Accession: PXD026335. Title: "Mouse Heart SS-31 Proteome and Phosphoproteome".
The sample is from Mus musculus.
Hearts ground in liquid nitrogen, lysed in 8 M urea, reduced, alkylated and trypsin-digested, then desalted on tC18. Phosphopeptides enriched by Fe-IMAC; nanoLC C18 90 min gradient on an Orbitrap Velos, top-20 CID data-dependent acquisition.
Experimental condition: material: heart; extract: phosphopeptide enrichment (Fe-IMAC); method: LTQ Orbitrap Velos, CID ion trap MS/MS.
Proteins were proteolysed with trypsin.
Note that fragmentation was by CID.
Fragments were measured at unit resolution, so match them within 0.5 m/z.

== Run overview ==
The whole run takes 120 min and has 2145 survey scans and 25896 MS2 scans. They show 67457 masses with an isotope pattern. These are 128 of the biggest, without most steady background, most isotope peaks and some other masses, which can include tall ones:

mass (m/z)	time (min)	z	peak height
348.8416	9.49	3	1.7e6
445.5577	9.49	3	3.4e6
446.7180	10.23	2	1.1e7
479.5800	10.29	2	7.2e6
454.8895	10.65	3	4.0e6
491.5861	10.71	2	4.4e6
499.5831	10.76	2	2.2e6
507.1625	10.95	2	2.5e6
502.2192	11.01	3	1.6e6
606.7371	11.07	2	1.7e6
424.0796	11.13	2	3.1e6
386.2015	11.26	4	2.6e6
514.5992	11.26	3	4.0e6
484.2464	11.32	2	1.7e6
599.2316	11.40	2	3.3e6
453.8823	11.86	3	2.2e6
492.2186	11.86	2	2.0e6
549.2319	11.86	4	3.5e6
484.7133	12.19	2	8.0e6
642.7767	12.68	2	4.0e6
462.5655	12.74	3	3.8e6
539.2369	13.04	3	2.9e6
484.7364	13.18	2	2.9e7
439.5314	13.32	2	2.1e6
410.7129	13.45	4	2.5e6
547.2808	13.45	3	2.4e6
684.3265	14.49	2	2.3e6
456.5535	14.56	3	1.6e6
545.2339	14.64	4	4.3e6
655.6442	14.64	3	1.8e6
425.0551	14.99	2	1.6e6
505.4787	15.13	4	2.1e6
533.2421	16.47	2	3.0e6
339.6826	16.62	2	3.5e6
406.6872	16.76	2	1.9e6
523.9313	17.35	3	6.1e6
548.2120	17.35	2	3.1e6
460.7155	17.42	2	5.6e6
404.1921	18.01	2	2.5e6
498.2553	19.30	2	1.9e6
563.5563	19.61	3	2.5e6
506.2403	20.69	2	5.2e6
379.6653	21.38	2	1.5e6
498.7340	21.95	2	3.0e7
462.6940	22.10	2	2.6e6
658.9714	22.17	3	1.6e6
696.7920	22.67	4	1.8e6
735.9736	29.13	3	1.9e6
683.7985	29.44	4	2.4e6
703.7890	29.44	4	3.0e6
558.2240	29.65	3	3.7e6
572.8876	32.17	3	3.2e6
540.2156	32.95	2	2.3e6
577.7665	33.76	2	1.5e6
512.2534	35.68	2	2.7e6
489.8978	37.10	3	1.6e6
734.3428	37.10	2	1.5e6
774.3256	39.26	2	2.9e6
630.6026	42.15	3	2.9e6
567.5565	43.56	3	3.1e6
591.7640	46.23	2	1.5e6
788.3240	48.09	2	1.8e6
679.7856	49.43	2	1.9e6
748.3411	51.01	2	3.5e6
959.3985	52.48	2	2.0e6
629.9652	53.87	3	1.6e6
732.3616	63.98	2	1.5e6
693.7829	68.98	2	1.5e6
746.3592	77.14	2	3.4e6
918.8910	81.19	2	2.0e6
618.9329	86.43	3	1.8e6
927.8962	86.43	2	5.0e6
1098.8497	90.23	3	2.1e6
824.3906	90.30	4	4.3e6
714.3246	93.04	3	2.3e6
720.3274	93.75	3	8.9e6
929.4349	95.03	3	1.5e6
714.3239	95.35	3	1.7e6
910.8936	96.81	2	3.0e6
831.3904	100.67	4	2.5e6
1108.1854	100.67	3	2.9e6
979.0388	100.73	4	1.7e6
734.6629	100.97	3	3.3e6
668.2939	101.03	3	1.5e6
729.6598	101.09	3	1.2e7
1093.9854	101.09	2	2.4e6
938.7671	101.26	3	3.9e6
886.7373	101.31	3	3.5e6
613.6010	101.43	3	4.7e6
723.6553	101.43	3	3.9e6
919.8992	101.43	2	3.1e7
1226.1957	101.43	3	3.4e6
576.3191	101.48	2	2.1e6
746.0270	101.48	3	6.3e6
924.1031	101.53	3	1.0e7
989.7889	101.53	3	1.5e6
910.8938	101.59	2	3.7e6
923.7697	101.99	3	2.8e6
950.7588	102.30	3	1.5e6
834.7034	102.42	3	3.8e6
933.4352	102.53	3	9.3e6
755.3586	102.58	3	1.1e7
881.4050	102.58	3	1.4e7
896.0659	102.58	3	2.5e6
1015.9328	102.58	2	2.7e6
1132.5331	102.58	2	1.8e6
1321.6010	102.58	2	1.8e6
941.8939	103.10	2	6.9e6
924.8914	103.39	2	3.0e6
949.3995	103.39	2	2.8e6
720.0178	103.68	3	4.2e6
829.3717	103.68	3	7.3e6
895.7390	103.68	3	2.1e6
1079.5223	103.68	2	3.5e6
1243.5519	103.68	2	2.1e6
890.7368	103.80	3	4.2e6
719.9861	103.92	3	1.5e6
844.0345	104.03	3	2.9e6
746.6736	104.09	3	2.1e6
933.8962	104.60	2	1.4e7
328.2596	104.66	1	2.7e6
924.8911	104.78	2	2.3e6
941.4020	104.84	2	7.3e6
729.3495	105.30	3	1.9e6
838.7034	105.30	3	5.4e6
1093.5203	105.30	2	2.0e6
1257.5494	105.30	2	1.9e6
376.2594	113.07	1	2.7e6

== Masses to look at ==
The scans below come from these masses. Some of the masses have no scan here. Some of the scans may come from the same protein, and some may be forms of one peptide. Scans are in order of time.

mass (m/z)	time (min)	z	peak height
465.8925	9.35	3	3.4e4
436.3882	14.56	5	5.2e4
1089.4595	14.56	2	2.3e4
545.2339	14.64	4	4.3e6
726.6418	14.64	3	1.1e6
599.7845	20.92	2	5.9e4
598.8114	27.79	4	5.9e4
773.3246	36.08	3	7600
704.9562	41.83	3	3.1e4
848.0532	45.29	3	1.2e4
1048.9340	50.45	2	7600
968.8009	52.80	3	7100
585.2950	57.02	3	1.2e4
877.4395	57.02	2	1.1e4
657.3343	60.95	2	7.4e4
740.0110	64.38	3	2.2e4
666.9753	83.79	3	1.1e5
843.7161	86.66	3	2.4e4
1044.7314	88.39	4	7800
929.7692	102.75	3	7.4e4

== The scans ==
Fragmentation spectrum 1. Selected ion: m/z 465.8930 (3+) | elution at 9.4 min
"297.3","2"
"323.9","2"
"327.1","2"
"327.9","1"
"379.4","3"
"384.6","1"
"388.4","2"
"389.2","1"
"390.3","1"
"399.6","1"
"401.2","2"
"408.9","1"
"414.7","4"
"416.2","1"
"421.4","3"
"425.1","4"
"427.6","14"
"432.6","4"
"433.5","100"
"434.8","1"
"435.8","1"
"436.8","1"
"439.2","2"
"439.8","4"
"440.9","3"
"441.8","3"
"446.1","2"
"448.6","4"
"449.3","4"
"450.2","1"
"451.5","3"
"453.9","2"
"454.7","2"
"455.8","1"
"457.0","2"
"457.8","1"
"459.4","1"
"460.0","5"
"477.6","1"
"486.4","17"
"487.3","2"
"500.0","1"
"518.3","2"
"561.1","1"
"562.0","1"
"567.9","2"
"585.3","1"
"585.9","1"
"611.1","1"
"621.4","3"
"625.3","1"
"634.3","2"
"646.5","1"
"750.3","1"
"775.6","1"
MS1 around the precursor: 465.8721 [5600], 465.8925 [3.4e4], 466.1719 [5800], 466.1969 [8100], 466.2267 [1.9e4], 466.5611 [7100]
Ions assigned:
- y4, 518.3
- y8^2+, 486.4
- b3 +TRS(ph), 425.1
- b5 +PV, 621.4
- b7^2+ +EK, 439.8
- precursor-H3PO4^3+, 433.5
Peptide candidates:
1. TRS(ph)PVEKENQK [80%]
2. T(ph)RSPVEKENQK [15%]
The doubt is over which residue is modified.
Source protein: Peptidyl-prolyl cis-trans isomerase G (Ppig, A2AR02)

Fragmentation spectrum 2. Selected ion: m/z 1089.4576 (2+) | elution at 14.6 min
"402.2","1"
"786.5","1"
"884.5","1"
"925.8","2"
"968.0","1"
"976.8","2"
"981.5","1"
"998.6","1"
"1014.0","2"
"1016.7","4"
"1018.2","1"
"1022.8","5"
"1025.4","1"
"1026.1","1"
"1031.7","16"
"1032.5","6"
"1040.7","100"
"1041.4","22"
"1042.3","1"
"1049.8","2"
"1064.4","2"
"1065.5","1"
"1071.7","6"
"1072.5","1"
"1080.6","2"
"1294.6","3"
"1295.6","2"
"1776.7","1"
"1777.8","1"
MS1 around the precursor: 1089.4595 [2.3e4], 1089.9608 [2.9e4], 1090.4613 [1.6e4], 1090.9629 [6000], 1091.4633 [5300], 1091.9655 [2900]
Ions assigned:
- y7, 884.5
- b11, 1294.6
- b15, 1776.7
- b17^2+ +VR, 1016.7
- y7-H3PO4, 786.5
- y9-H3PO4, 998.6
- y16-H3PO4^2+, 925.8
- b9-H2O, 1064.4
- b16-H3PO4, 1777.8
- precursor-H3PO4^2+, 1040.7
- precursor-H2O^2+, 1080.6
- b11 13C, 1295.6
Peptide candidates:
1. VMHTQC(cam)HSTPDS(ph)AEDVRK [85%]
Source protein: Alpha-2-HS-glycoprotein (Ahsg, P29699)

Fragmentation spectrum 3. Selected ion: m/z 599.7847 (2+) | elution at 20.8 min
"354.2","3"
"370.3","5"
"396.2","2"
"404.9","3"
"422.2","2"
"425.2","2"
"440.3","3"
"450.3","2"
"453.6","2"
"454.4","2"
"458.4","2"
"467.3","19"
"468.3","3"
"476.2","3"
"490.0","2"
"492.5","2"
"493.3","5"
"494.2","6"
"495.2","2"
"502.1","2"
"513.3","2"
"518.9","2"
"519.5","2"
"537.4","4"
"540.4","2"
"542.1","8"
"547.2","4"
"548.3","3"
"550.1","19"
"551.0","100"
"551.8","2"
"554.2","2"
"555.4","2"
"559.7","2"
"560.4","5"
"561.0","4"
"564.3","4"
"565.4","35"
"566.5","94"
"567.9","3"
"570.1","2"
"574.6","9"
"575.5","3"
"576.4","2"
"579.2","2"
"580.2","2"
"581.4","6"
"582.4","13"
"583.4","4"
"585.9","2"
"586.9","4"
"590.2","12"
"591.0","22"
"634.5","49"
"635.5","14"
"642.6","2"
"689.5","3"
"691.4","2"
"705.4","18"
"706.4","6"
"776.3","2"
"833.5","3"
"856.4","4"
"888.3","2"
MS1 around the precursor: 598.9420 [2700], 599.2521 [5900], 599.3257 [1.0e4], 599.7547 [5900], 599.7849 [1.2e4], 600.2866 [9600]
Ions assigned:
- y4, 440.3
- y5 +P, 537.4
- y6 +P, 634.5
- y7 +A, 705.4
- y8 +Q, 833.5
- b4, 494.2
- b5 +A, 565.4
- b8 +PPP, 856.4
- b4-H3PO4, 396.2
- b4-H2O, 476.2
- b5-H3PO4, 467.3
- b5-H2O, 547.2
- b6-H3PO4, 564.3
- precursor-H3PO4^2+, 551.0
- precursor-H2O^2+, 591.0
- b5-H3PO4 13C, 468.3
- b4 13C, 495.2
- y6 13C, 635.5
- y7 13C, 706.4
Peptide candidates:
1. S(ph)PTQAPPPPAR [65%]
2. SPT(ph)QAPPPPAR [30%]
The doubt is over which residue is modified.
Source protein: Sorbin and SH3 domain containing 2 (Sorbs2, D3Z0N2)

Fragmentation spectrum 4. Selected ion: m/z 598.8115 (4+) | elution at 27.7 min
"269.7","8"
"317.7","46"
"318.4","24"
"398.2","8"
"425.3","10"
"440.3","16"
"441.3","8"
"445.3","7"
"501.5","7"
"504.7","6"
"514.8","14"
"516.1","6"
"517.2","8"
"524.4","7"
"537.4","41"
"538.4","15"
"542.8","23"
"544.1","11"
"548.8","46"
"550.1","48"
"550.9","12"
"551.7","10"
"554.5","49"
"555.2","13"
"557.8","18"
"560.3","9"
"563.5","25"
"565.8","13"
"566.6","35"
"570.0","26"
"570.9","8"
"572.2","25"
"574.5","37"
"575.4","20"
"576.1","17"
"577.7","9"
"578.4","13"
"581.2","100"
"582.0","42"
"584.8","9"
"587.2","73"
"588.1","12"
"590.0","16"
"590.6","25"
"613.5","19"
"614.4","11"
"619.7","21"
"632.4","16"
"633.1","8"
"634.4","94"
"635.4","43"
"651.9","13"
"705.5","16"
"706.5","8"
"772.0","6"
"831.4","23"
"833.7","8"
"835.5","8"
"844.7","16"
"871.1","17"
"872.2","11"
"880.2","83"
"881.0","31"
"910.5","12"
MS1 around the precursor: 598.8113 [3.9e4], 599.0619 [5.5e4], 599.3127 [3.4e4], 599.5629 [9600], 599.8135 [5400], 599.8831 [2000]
Ions assigned:
- y5, 537.4
- y6 +P, 634.4
- y6^2+, 317.7
- y7 +A, 705.5
- y8 +Q, 833.7
- b5, 554.5
- b8 +LQD, 910.5
- b14^2+, 844.7
- b15^2+ +A, 880.2
- b11-H3PO4^2+, 632.4
- b14-H2O^2+, 835.5
- y4 or b4, 440.3
- b15-H2O^2+ or y16-H3PO4^2+, 871.1
- precursor-H3PO4^4+, 574.5
- y5 13C, 538.4
- y6 13C, 635.4
- y7 13C, 706.5
Peptide candidates:
1. SVRPNLQDKRS(ph)PTQAPPPPAR [95%]
Source protein: Sorbin and SH3 domain containing 2 (Sorbs2, D3Z0N2)

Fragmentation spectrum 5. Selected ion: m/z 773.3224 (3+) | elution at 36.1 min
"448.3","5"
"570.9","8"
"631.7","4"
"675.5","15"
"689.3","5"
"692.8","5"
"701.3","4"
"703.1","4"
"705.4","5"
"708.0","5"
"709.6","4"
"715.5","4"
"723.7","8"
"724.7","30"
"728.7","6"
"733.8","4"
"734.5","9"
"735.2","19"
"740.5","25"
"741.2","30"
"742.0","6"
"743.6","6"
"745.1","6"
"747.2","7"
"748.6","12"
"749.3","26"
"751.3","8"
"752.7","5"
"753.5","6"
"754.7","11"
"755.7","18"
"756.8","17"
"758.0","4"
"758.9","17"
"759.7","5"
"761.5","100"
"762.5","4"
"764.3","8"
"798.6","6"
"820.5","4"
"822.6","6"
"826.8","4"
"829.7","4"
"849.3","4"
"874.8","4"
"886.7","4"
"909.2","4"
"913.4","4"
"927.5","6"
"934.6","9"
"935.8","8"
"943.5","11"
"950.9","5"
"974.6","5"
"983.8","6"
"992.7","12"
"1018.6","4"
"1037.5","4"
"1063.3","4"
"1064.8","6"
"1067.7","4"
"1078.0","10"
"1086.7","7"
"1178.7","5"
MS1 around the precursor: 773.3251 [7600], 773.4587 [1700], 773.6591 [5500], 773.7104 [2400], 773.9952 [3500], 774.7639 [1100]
Ions assigned:
- y4, 448.3
- y6 +QE, 705.4
- y7 +D, 820.5
- y8 +N, 934.6
- y13^2+, 761.5
- b10^2+, 570.9
- b12^2+ +DE, 692.8
- b17^2+, 992.7
- b15-H3PO4^2+, 822.6
- b17-H3PO4^2+, 943.5
Peptide candidates:
1. RASVS(ph)TNQDTDENDQELGMK [35%]
2. RAS(ph)VSTNQDTDENDQELGMK [25%]
3. RASVSTNQDT(ph)DENDQELGMK [20%]
4. RASVST(ph)NQDTDENDQELGMK [15%]
The doubt is over which residue is modified.
Source protein: 182 kDa tankyrase-1-binding protein (Tnks1bp1, P58871)

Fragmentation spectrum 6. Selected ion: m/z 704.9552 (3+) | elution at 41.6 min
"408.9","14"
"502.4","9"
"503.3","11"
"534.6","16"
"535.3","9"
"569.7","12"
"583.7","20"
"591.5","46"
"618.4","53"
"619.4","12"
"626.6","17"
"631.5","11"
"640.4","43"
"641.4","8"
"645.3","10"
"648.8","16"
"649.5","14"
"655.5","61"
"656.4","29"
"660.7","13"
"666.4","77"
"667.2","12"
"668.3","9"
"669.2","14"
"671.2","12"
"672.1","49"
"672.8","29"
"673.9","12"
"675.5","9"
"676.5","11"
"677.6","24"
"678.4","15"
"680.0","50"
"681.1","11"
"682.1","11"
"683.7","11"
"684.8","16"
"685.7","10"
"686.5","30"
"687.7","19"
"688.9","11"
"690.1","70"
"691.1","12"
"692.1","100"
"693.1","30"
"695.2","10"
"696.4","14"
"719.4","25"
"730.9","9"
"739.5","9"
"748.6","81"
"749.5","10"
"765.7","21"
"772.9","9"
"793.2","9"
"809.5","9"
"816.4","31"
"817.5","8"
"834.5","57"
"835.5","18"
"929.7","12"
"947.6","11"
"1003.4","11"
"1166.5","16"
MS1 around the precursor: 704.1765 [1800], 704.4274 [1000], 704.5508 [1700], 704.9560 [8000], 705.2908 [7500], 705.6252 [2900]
Ions assigned:
- y6, 618.4
- y7 +T, 719.4
- y8 +D, 834.5
- y9 +L, 947.6
- b9, 1003.4
- b9^2+, 502.4
- b10 +Y, 1166.5
- b10^2+, 583.7
- b11^2+ +L, 640.4
- b13^2+ +DT, 748.6
- y5-H2O, 503.3
- b11-H3PO4^2+, 591.5
- b12-H3PO4^2+, 648.8
- precursor-H3PO4^3+, 672.1
- y6 13C, 619.4
- y8 13C, 835.5
Peptide candidates:
1. RGSGS(ph)SEDM(ox)YLDTPTSASR [35%]
2. RGS(ph)GSSEDM(ox)YLDTPTSASR [30%]
3. RGSGSS(ph)EDM(ox)YLDTPTSASR [25%]
The doubt is over which residue is modified.
Source protein: Protein phosphatase 1 regulatory subunit 3A (Ppp1r3a, Q99MR9)

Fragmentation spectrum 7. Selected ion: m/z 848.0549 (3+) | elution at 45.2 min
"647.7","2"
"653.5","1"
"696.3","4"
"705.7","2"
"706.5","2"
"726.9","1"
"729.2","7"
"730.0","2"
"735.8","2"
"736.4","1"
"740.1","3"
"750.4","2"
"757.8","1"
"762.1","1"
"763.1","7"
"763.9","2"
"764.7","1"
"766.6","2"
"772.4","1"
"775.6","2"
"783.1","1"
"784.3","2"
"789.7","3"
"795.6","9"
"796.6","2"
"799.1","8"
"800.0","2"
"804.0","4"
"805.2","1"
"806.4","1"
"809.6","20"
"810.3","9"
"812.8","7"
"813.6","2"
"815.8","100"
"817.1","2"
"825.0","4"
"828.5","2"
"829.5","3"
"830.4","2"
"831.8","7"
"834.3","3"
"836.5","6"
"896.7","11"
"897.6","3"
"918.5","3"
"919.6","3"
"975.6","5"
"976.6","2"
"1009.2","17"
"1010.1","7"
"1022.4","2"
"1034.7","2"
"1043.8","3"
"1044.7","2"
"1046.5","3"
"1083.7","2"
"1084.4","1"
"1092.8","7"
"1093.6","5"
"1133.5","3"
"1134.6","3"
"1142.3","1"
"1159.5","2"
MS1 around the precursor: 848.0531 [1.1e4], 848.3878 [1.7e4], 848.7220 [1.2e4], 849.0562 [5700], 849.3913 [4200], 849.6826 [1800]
Ions assigned:
- y6, 706.5
- y10, 1046.5
- y11 +S, 1133.5
- y17^2+, 896.7
- y19^2+ +PQ, 1009.2
- y22^3+ or y15-H2O^2+, 795.6
- precursor-H3PO4^3+, 815.8
- y11 13C, 1134.6
Peptide candidates:
1. SATVS(ph)PQPSHHSLSAGPDLTESEK [90%]
2. S(ph)ATVSPQPSHHSLSAGPDLTESEK [5%]
The doubt is over which residue is modified.
Source protein: C-Cbl associated protein (Sorbs1, A0A1L7NR63)

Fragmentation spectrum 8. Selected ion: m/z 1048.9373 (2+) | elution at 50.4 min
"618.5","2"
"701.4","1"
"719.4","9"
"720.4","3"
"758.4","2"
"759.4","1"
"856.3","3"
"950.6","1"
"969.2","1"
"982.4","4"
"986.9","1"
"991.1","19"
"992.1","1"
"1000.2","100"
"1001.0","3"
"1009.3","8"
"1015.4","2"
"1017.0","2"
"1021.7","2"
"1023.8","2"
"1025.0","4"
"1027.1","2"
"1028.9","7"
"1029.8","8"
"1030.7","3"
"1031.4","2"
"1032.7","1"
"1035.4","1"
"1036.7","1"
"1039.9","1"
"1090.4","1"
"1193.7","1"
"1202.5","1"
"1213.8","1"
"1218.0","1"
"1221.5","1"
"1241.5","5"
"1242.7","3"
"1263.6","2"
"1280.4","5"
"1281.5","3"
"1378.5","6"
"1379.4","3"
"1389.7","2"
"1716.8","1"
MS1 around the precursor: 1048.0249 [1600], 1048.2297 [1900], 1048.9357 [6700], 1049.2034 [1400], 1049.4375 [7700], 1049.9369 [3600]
Ions assigned:
- y7, 719.4
- y11, 1241.5
- b8, 856.3
- b12, 1378.5
- b8-H3PO4, 758.4
- b12-H3PO4, 1280.4
- precursor-H3PO4^2+, 1000.2
- y7 13C, 720.4
- b8-H3PO4 13C, 759.4
- y11 13C, 1242.7
- b12-H3PO4 13C, 1281.5
- b12 13C, 1379.4
Peptide candidates:
1. RGS(ph)GSSEDMYLDTPTSASR [55%]
2. RGSGSS(ph)EDMYLDTPTSASR [20%]
3. RGSGS(ph)SEDMYLDTPTSASR [15%]
The doubt is over which residue is modified.
Source protein: Protein phosphatase 1 regulatory subunit 3A (Ppp1r3a, Q99MR9)

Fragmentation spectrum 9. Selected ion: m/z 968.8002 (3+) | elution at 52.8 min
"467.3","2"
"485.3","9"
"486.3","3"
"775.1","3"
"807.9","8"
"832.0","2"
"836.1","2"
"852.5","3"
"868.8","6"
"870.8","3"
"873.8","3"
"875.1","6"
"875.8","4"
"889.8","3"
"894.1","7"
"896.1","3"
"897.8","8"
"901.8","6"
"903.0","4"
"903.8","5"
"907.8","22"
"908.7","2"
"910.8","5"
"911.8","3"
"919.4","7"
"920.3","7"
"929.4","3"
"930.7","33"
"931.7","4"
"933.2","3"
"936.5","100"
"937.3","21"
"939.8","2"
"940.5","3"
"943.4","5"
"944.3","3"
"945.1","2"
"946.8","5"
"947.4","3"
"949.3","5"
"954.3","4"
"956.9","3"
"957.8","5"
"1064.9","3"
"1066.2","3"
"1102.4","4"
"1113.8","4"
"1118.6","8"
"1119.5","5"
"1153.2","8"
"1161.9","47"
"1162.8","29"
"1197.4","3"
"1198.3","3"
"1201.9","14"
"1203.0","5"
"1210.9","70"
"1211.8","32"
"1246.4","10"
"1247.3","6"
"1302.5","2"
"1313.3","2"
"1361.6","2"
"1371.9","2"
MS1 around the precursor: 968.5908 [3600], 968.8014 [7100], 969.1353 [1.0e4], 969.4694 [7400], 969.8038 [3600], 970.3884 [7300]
Ions assigned:
- y10, 1118.6
- y21^2+, 1210.9
- y21^3+, 807.9
- y22^2+ +A, 1246.4
- y24^3+ +TQ, 907.8
- b5, 485.3
- y20-H2O^2+, 1153.2
- b5-H2O, 467.3
- y21-H3PO4^2+ or y20^2+, 1161.9
- y21-H2O^2+ or y21-NH3^2+, 1201.9
- precursor-H3PO4^3+, 936.5
- b5 13C, 486.3
- y10 13C, 1119.5
Peptide candidates:
1. SPTQAPPPPARKES(ph)FDSQSLINNQSK [75%]
2. SPTQAPPPPARKESFDS(ph)QSLINNQSK [5%]
3. SPTQAPPPPARKESFDSQSLINNQS(ph)K [5%]
The doubt is over which residue is modified.
Source protein: Sorbin and SH3 domain containing 2 (Sorbs2, D3Z0N2)

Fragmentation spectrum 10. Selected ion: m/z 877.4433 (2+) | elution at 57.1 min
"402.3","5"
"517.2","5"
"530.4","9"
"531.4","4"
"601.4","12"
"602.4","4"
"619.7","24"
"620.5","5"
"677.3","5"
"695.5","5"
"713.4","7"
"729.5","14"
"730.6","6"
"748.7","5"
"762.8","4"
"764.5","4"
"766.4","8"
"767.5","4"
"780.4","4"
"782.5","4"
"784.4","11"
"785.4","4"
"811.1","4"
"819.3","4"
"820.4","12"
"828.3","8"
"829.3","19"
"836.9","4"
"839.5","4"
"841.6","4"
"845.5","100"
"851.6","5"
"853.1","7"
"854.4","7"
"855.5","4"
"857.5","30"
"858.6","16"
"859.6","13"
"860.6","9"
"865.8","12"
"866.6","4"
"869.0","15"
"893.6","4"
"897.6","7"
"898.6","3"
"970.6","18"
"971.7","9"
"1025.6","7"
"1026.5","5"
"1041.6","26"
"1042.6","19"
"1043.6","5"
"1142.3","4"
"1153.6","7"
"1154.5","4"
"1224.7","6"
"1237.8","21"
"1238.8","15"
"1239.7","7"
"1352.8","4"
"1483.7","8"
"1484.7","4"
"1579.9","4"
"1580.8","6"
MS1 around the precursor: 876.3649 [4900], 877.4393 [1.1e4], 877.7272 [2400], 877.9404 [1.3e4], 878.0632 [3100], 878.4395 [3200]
Ions assigned:
- y3 +QVR, 402.3
- y4 +Q, 530.4
- y5 +A, 601.4
- y6 +Q, 729.5
- y7 +Q, 857.5
- y8 +L, 970.6
- y9 +A, 1041.6
- y11 +PV, 1237.8
- y11^2+, 619.7
- y13^2+ +EE, 748.7
- b4, 517.2
- b6 +PV, 713.4
- b7 +A, 784.4
- b8 +L, 897.6
- b9 +Q, 1025.6
- b10 +Q, 1153.6
- b11 +A, 1224.7
- b12 +Q, 1352.8
- b14 +QV, 1579.9
- y7-H2O, 839.5
- b6-H2O, 695.5
- b7-H2O, 766.4
- y4 13C, 531.4
- y5 13C, 602.4
- y6 13C, 730.6
- b7-H2O 13C, 767.5
- b7 13C, 785.4
- y7 13C, 858.6
- b8 13C, 898.6
- y8 13C, 971.7
- b9 13C, 1026.5
- y9 13C, 1042.6
- b10 13C, 1154.5
- y11 13C, 1238.8
Peptide candidates:
1. EEEEPVALQQAQQVR [99%]
Source protein: Caveolae-associated protein 2 (Cavin2, Q63918)

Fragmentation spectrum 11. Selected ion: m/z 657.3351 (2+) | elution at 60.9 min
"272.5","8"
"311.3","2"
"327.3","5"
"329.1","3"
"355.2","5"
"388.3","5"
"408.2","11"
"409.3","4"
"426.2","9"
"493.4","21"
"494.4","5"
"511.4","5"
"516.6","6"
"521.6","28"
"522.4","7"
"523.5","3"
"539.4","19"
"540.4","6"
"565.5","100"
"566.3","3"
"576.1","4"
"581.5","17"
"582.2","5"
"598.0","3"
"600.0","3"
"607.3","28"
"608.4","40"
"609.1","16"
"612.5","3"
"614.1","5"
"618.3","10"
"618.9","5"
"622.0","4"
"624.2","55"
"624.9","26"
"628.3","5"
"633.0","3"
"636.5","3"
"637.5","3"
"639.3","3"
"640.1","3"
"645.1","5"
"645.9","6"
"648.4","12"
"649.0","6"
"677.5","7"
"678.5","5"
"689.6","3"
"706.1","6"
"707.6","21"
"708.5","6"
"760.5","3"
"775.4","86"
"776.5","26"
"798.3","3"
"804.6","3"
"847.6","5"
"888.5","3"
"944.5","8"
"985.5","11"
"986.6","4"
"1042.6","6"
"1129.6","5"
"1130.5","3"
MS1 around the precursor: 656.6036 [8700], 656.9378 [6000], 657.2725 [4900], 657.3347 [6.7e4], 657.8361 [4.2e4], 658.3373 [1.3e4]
Ions assigned:
- y5, 607.3
- y7 +PA, 775.4
- y7^2+, 388.3
- y8 +L, 888.5
- y9 +P, 985.5
- y9^2+, 493.4
- y11 +SG, 1129.6
- y11^2+, 565.5
- b5, 426.2
- b6 +L, 539.4
- b7 +P, 636.5
- b8 +A, 707.6
- b9 +P, 804.6
- y7-H3PO4, 677.5
- b4-H2O, 311.3
- b5-H2O, 408.2
- b8-H2O, 689.6
- a6, 511.4
- a10, 847.6
- precursor-H3PO4^2+, 608.4
- precursor-H2O^2+, 648.4
- b5-H2O 13C, 409.3
- b6 13C, 540.4
- b8 13C, 708.5
- y7 13C, 776.5
- y9 13C, 986.6
- y11 13C, 1130.5
Peptide candidates:
1. AISGPLPAPAS(ph)PR [99%]
Source protein: WAS/WASL-interacting protein family member 3 (Wipf3, P0C7L0)

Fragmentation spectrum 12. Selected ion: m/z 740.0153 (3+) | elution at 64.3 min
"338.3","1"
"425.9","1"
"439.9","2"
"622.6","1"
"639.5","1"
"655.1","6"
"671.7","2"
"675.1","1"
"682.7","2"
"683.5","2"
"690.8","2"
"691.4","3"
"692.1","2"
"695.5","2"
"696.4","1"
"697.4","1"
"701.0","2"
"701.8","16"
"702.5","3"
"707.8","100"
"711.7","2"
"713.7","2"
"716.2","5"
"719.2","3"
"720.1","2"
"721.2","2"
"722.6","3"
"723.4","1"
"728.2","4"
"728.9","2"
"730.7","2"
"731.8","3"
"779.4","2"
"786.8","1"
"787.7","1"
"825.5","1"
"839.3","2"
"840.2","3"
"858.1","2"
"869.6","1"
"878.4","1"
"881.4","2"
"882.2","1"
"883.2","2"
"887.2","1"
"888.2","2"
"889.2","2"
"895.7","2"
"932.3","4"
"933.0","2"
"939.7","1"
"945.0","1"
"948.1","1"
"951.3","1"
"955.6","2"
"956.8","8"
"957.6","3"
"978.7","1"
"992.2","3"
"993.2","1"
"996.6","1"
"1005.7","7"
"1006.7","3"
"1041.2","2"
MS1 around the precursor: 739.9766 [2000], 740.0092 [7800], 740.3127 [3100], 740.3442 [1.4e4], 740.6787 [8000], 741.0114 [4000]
Ions assigned:
- y9, 955.6
- y18^2+, 932.3
- y19^2+ +F, 1005.7
- y19-H3PO4^2+, 956.8
- y20-H3PO4^2+, 992.2
- b9-H3PO4^2+, 439.9
- precursor-H3PO4^3+, 707.8
Peptide candidates:
1. HAFSPVAS(ph)VESASGETLHSPK [30%]
2. HAFS(ph)PVASVESASGETLHSPK [30%]
3. HAFSPVASVESASGETLHS(ph)PK [15%]
4. HAFSPVASVES(ph)ASGETLHSPK [10%]
The doubt is over which residue is modified.
Source protein: Alpha-2-HS-glycoprotein (Ahsg, P29699)

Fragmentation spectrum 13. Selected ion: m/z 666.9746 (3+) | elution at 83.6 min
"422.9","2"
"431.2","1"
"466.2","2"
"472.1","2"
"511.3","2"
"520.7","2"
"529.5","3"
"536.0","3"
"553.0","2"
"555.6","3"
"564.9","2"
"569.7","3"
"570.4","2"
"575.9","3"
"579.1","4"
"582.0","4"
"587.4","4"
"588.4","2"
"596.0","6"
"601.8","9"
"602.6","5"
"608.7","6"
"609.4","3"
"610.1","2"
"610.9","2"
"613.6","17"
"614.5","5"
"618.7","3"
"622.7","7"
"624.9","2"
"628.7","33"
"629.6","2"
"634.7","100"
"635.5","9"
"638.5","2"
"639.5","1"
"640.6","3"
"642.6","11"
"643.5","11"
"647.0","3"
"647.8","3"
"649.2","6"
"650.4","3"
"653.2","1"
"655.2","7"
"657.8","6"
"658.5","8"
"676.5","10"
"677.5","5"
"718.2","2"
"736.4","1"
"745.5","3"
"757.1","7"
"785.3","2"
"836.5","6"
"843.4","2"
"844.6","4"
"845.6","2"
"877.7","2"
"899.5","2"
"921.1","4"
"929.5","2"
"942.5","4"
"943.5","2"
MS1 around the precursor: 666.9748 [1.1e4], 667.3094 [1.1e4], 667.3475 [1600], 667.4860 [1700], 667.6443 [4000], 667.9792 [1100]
Ions assigned:
- y4, 466.2
- y6 +PL, 676.5
- y8 +VS(ph), 942.5
- y7-H3PO4, 745.5
- y8-H3PO4, 844.6
- b12-H3PO4^2+, 613.6
- precursor-H3PO4^3+, 634.7
- y6 13C, 677.5
- y8-H3PO4 13C, 845.6
- y8 13C, 943.5
Peptide candidates:
1. ASSGKSS(ph)PFKVS(ph)PLSFGR [50%]
2. ASSGKS(ph)SPFKVS(ph)PLSFGR [35%]
3. ASS(ph)GKSSPFKVS(ph)PLSFGR [5%]
The doubt is over which residue is modified.
Source protein: Caveolae-associated protein 2 (Cavin2, Q63918)

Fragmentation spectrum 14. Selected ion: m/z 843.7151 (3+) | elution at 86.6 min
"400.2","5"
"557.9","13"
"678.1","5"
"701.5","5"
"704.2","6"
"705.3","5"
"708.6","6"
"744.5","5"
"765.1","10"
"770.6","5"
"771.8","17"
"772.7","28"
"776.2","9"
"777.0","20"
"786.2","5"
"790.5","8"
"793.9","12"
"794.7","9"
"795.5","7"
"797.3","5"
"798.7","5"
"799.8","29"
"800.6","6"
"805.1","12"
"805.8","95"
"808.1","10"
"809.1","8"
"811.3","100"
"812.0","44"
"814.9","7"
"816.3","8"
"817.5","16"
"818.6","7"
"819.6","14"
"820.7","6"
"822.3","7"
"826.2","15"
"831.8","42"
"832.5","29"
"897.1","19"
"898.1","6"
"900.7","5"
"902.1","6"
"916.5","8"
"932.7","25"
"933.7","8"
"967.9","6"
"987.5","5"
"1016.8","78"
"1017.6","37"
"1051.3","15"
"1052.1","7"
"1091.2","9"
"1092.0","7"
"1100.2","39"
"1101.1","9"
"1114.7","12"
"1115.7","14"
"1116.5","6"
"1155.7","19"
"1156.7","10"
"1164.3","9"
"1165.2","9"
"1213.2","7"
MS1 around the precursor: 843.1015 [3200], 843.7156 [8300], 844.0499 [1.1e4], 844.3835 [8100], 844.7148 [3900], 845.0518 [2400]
Ions assigned:
- y6, 704.2
- y7 +I, 817.5
- y8 +V, 916.5
- y10 +PT, 1114.7
- y10^2+, 557.9
- y14^2+, 771.8
- y16^2+ +IH, 897.1
- y17^2+ +A, 932.7
- y19^2+ +PA, 1016.8
- y20^2+ +S(ph), 1100.2
- y21^3+ +E, 777.0
- y22^3+ +S, 805.8
- b9, 987.5
- y20-H3PO4^2+, 1051.3
- y20-H2O^2+, 1091.2
- y21-H3PO4^2+, 1115.7
- y21-H2O^2+, 1155.7
- b4-H3PO4, 400.2
- b16-H3PO4^2+, 808.1
- precursor-H3PO4^3+, 811.3
- y7 13C, 818.6
Peptide candidates:
1. NSES(ph)PAAIHPC(cam)GNPTVIEDALEK [95%]
Source protein: Leiomodin-2 (Lmod2, Q3UHZ5)

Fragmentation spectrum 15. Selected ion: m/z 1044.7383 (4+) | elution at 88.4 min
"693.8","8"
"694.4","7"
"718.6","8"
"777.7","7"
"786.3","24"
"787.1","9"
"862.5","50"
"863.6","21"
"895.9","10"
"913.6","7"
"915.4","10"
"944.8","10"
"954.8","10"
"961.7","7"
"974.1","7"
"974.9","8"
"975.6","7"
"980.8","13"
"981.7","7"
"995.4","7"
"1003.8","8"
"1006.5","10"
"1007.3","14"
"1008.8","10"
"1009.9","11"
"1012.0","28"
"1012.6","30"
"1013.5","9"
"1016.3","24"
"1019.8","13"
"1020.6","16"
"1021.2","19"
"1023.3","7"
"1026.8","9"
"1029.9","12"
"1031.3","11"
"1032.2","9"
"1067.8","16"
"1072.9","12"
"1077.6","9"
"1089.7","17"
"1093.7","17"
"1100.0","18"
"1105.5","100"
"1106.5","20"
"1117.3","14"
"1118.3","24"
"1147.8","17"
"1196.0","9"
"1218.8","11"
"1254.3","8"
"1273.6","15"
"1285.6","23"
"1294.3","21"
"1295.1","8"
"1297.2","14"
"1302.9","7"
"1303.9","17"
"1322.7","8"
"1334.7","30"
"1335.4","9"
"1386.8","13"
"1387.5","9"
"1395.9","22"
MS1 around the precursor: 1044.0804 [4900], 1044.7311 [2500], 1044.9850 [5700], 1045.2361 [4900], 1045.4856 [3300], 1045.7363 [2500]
Ions assigned:
- y6, 718.6
- y8 +GS, 862.5
- y9 +L, 975.6
- y10 +N, 1089.7
- y13 +PSL, 1386.8
- y13^2+, 693.8
- b30^3+, 1105.5
- b23-H3PO4^2+, 1254.3
- y8 13C, 863.6
Peptide candidates:
1. FQHPNTDMLQEKPSSPS(ph)PMPSSTPSPSLNLGSTEEAIR via the M+1 peak [15%]
2. FQHPNTDMLQEKPSS(ph)PSPMPSSTPSPSLNLGSTEEAIR via the M+1 peak [15%]
3. FQHPNTDMLQEKPSSPSPMPSST(ph)PSPSLNLGSTEEAIR via the M+1 peak [15%]
4. FQHPNTDMLQEKPSSPSPMPS(ph)STPSPSLNLGSTEEAIR via the M+1 peak [10%]
The doubt is over which residue is modified.
Source protein: Caveolae-associated protein 2 (Cavin2, Q63918), if the peptide is right

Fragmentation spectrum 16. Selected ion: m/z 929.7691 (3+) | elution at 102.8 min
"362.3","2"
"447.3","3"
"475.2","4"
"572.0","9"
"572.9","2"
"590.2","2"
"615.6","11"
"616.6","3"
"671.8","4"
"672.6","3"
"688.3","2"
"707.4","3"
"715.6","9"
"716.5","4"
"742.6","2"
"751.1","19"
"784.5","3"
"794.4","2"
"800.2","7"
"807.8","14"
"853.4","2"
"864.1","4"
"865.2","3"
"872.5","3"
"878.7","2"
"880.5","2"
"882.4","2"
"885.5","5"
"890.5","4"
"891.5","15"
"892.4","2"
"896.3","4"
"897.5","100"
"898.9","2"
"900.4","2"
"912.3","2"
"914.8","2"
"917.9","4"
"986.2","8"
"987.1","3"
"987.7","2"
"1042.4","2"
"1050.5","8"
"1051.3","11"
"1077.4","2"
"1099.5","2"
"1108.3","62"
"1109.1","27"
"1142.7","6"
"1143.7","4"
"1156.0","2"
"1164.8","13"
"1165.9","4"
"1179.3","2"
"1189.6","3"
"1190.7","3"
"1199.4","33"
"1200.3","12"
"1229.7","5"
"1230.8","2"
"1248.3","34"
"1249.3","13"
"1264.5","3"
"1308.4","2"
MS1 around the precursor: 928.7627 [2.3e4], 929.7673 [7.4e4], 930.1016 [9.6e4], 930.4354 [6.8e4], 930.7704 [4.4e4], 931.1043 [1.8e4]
Ions assigned:
- y9, 1142.7
- y9^2+, 572.0
- y10 +S, 1229.7
- y10^2+, 615.6
- y12^2+ +SL, 715.6
- y13^2+ +A, 751.1
- y14^2+ +L, 807.8
- y15^2+ +L, 864.1
- y17^2+ +DE, 986.2
- y18^2+ +E, 1050.5
- y19^2+ +D, 1108.3
- y20^2+ +I, 1164.8
- y21^2+ +S(ph), 1248.3
- y21-H3PO4^2+, 1199.4
- b3-H3PO4, 362.3
- b4-H3PO4, 475.2
- b10-H3PO4, 1189.6
- precursor-H3PO4^3+, 897.5
- y9 13C, 1143.7
- b10-H3PO4 13C, 1190.7
- y10 13C, 1230.8
Peptide candidates:
1. YES(ph)IDEDELLASLSPEELKELER [98%]
Source protein: Leiomodin-2 (Lmod2, Q3UHZ5)

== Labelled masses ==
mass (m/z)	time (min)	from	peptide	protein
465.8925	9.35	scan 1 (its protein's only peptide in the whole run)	TRS(ph)PVEKENQK (site uncertain)	Ppig (rests on one peptide)
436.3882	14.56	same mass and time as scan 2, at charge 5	VMHTQC(cam)HSTPDS(ph)AEDVRK	Ahsg
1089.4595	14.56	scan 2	VMHTQC(cam)HSTPDS(ph)AEDVRK	Ahsg
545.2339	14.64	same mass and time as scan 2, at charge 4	VMHTQC(cam)HSTPDS(ph)AEDVRK	Ahsg
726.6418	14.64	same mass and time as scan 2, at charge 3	VMHTQC(cam)HSTPDS(ph)AEDVRK	Ahsg
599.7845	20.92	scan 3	S(ph)PTQAPPPPAR (site uncertain)	Sorbs2
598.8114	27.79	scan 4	SVRPNLQDKRS(ph)PTQAPPPPAR	Sorbs2
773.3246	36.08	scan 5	RASVS(ph)TNQDTDENDQELGMK (site uncertain)	Tnks1bp1
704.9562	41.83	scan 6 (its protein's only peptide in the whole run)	RGSGS(ph)SEDM(ox)YLDTPTSASR (site uncertain)	Ppp1r3a (rests on one peptide)
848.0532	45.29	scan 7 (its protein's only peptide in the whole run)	SATVS(ph)PQPSHHSLSAGPDLTESEK (site uncertain)	Sorbs1 (rests on one peptide)
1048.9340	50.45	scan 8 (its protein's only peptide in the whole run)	RGS(ph)GSSEDMYLDTPTSASR (site uncertain)	Ppp1r3a (rests on one peptide)
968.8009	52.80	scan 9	SPTQAPPPPARKES(ph)FDSQSLINNQSK (site uncertain)	Sorbs2
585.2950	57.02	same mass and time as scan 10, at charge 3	EEEEPVALQQAQQVR	Cavin2
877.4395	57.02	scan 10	EEEEPVALQQAQQVR	Cavin2
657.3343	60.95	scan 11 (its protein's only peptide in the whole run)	AISGPLPAPAS(ph)PR	Wipf3 (rests on one peptide)
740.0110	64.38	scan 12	HAFSPVAS(ph)VESASGETLHSPK (site uncertain)	Ahsg
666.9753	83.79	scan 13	ASSGKSS(ph)PFKVS(ph)PLSFGR (site uncertain)	Cavin2
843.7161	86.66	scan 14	NSES(ph)PAAIHPC(cam)GNPTVIEDALEK	Lmod2
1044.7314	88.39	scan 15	FQHPNTDMLQEKPSSPS(ph)PMPSSTPSPSLNLGSTEEAIR via the M+1 peak (only a guess)	Cavin2, if the peptide is right
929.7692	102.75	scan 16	YES(ph)IDEDELLASLSPEELKELER	Lmod2

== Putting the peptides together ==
- Scans 2 and 12: 2 peptides of Alpha-2-HS-glycoprotein (Ahsg, P29699). These scans cover residues 127-144 and 302-322 of its 345 residues.
- Scans 3, 4 and 9: 3 peptides of Sorbin and SH3 domain containing 2 (Sorbs2, D3Z0N2). These scans cover residues 18-53 of its 57 residues.
- Scans 10 and 13: 2 peptides of Caveolae-associated protein 2 (Cavin2, Q63918). These scans cover residues 282-299 and 373-387 of its 418 residues. Scan 15 may belong here too.
- Scans 14 and 16: 2 peptides of Leiomodin-2 (Lmod2, Q3UHZ5). These scans cover residues 13-35 and 190-212 of its 550 residues.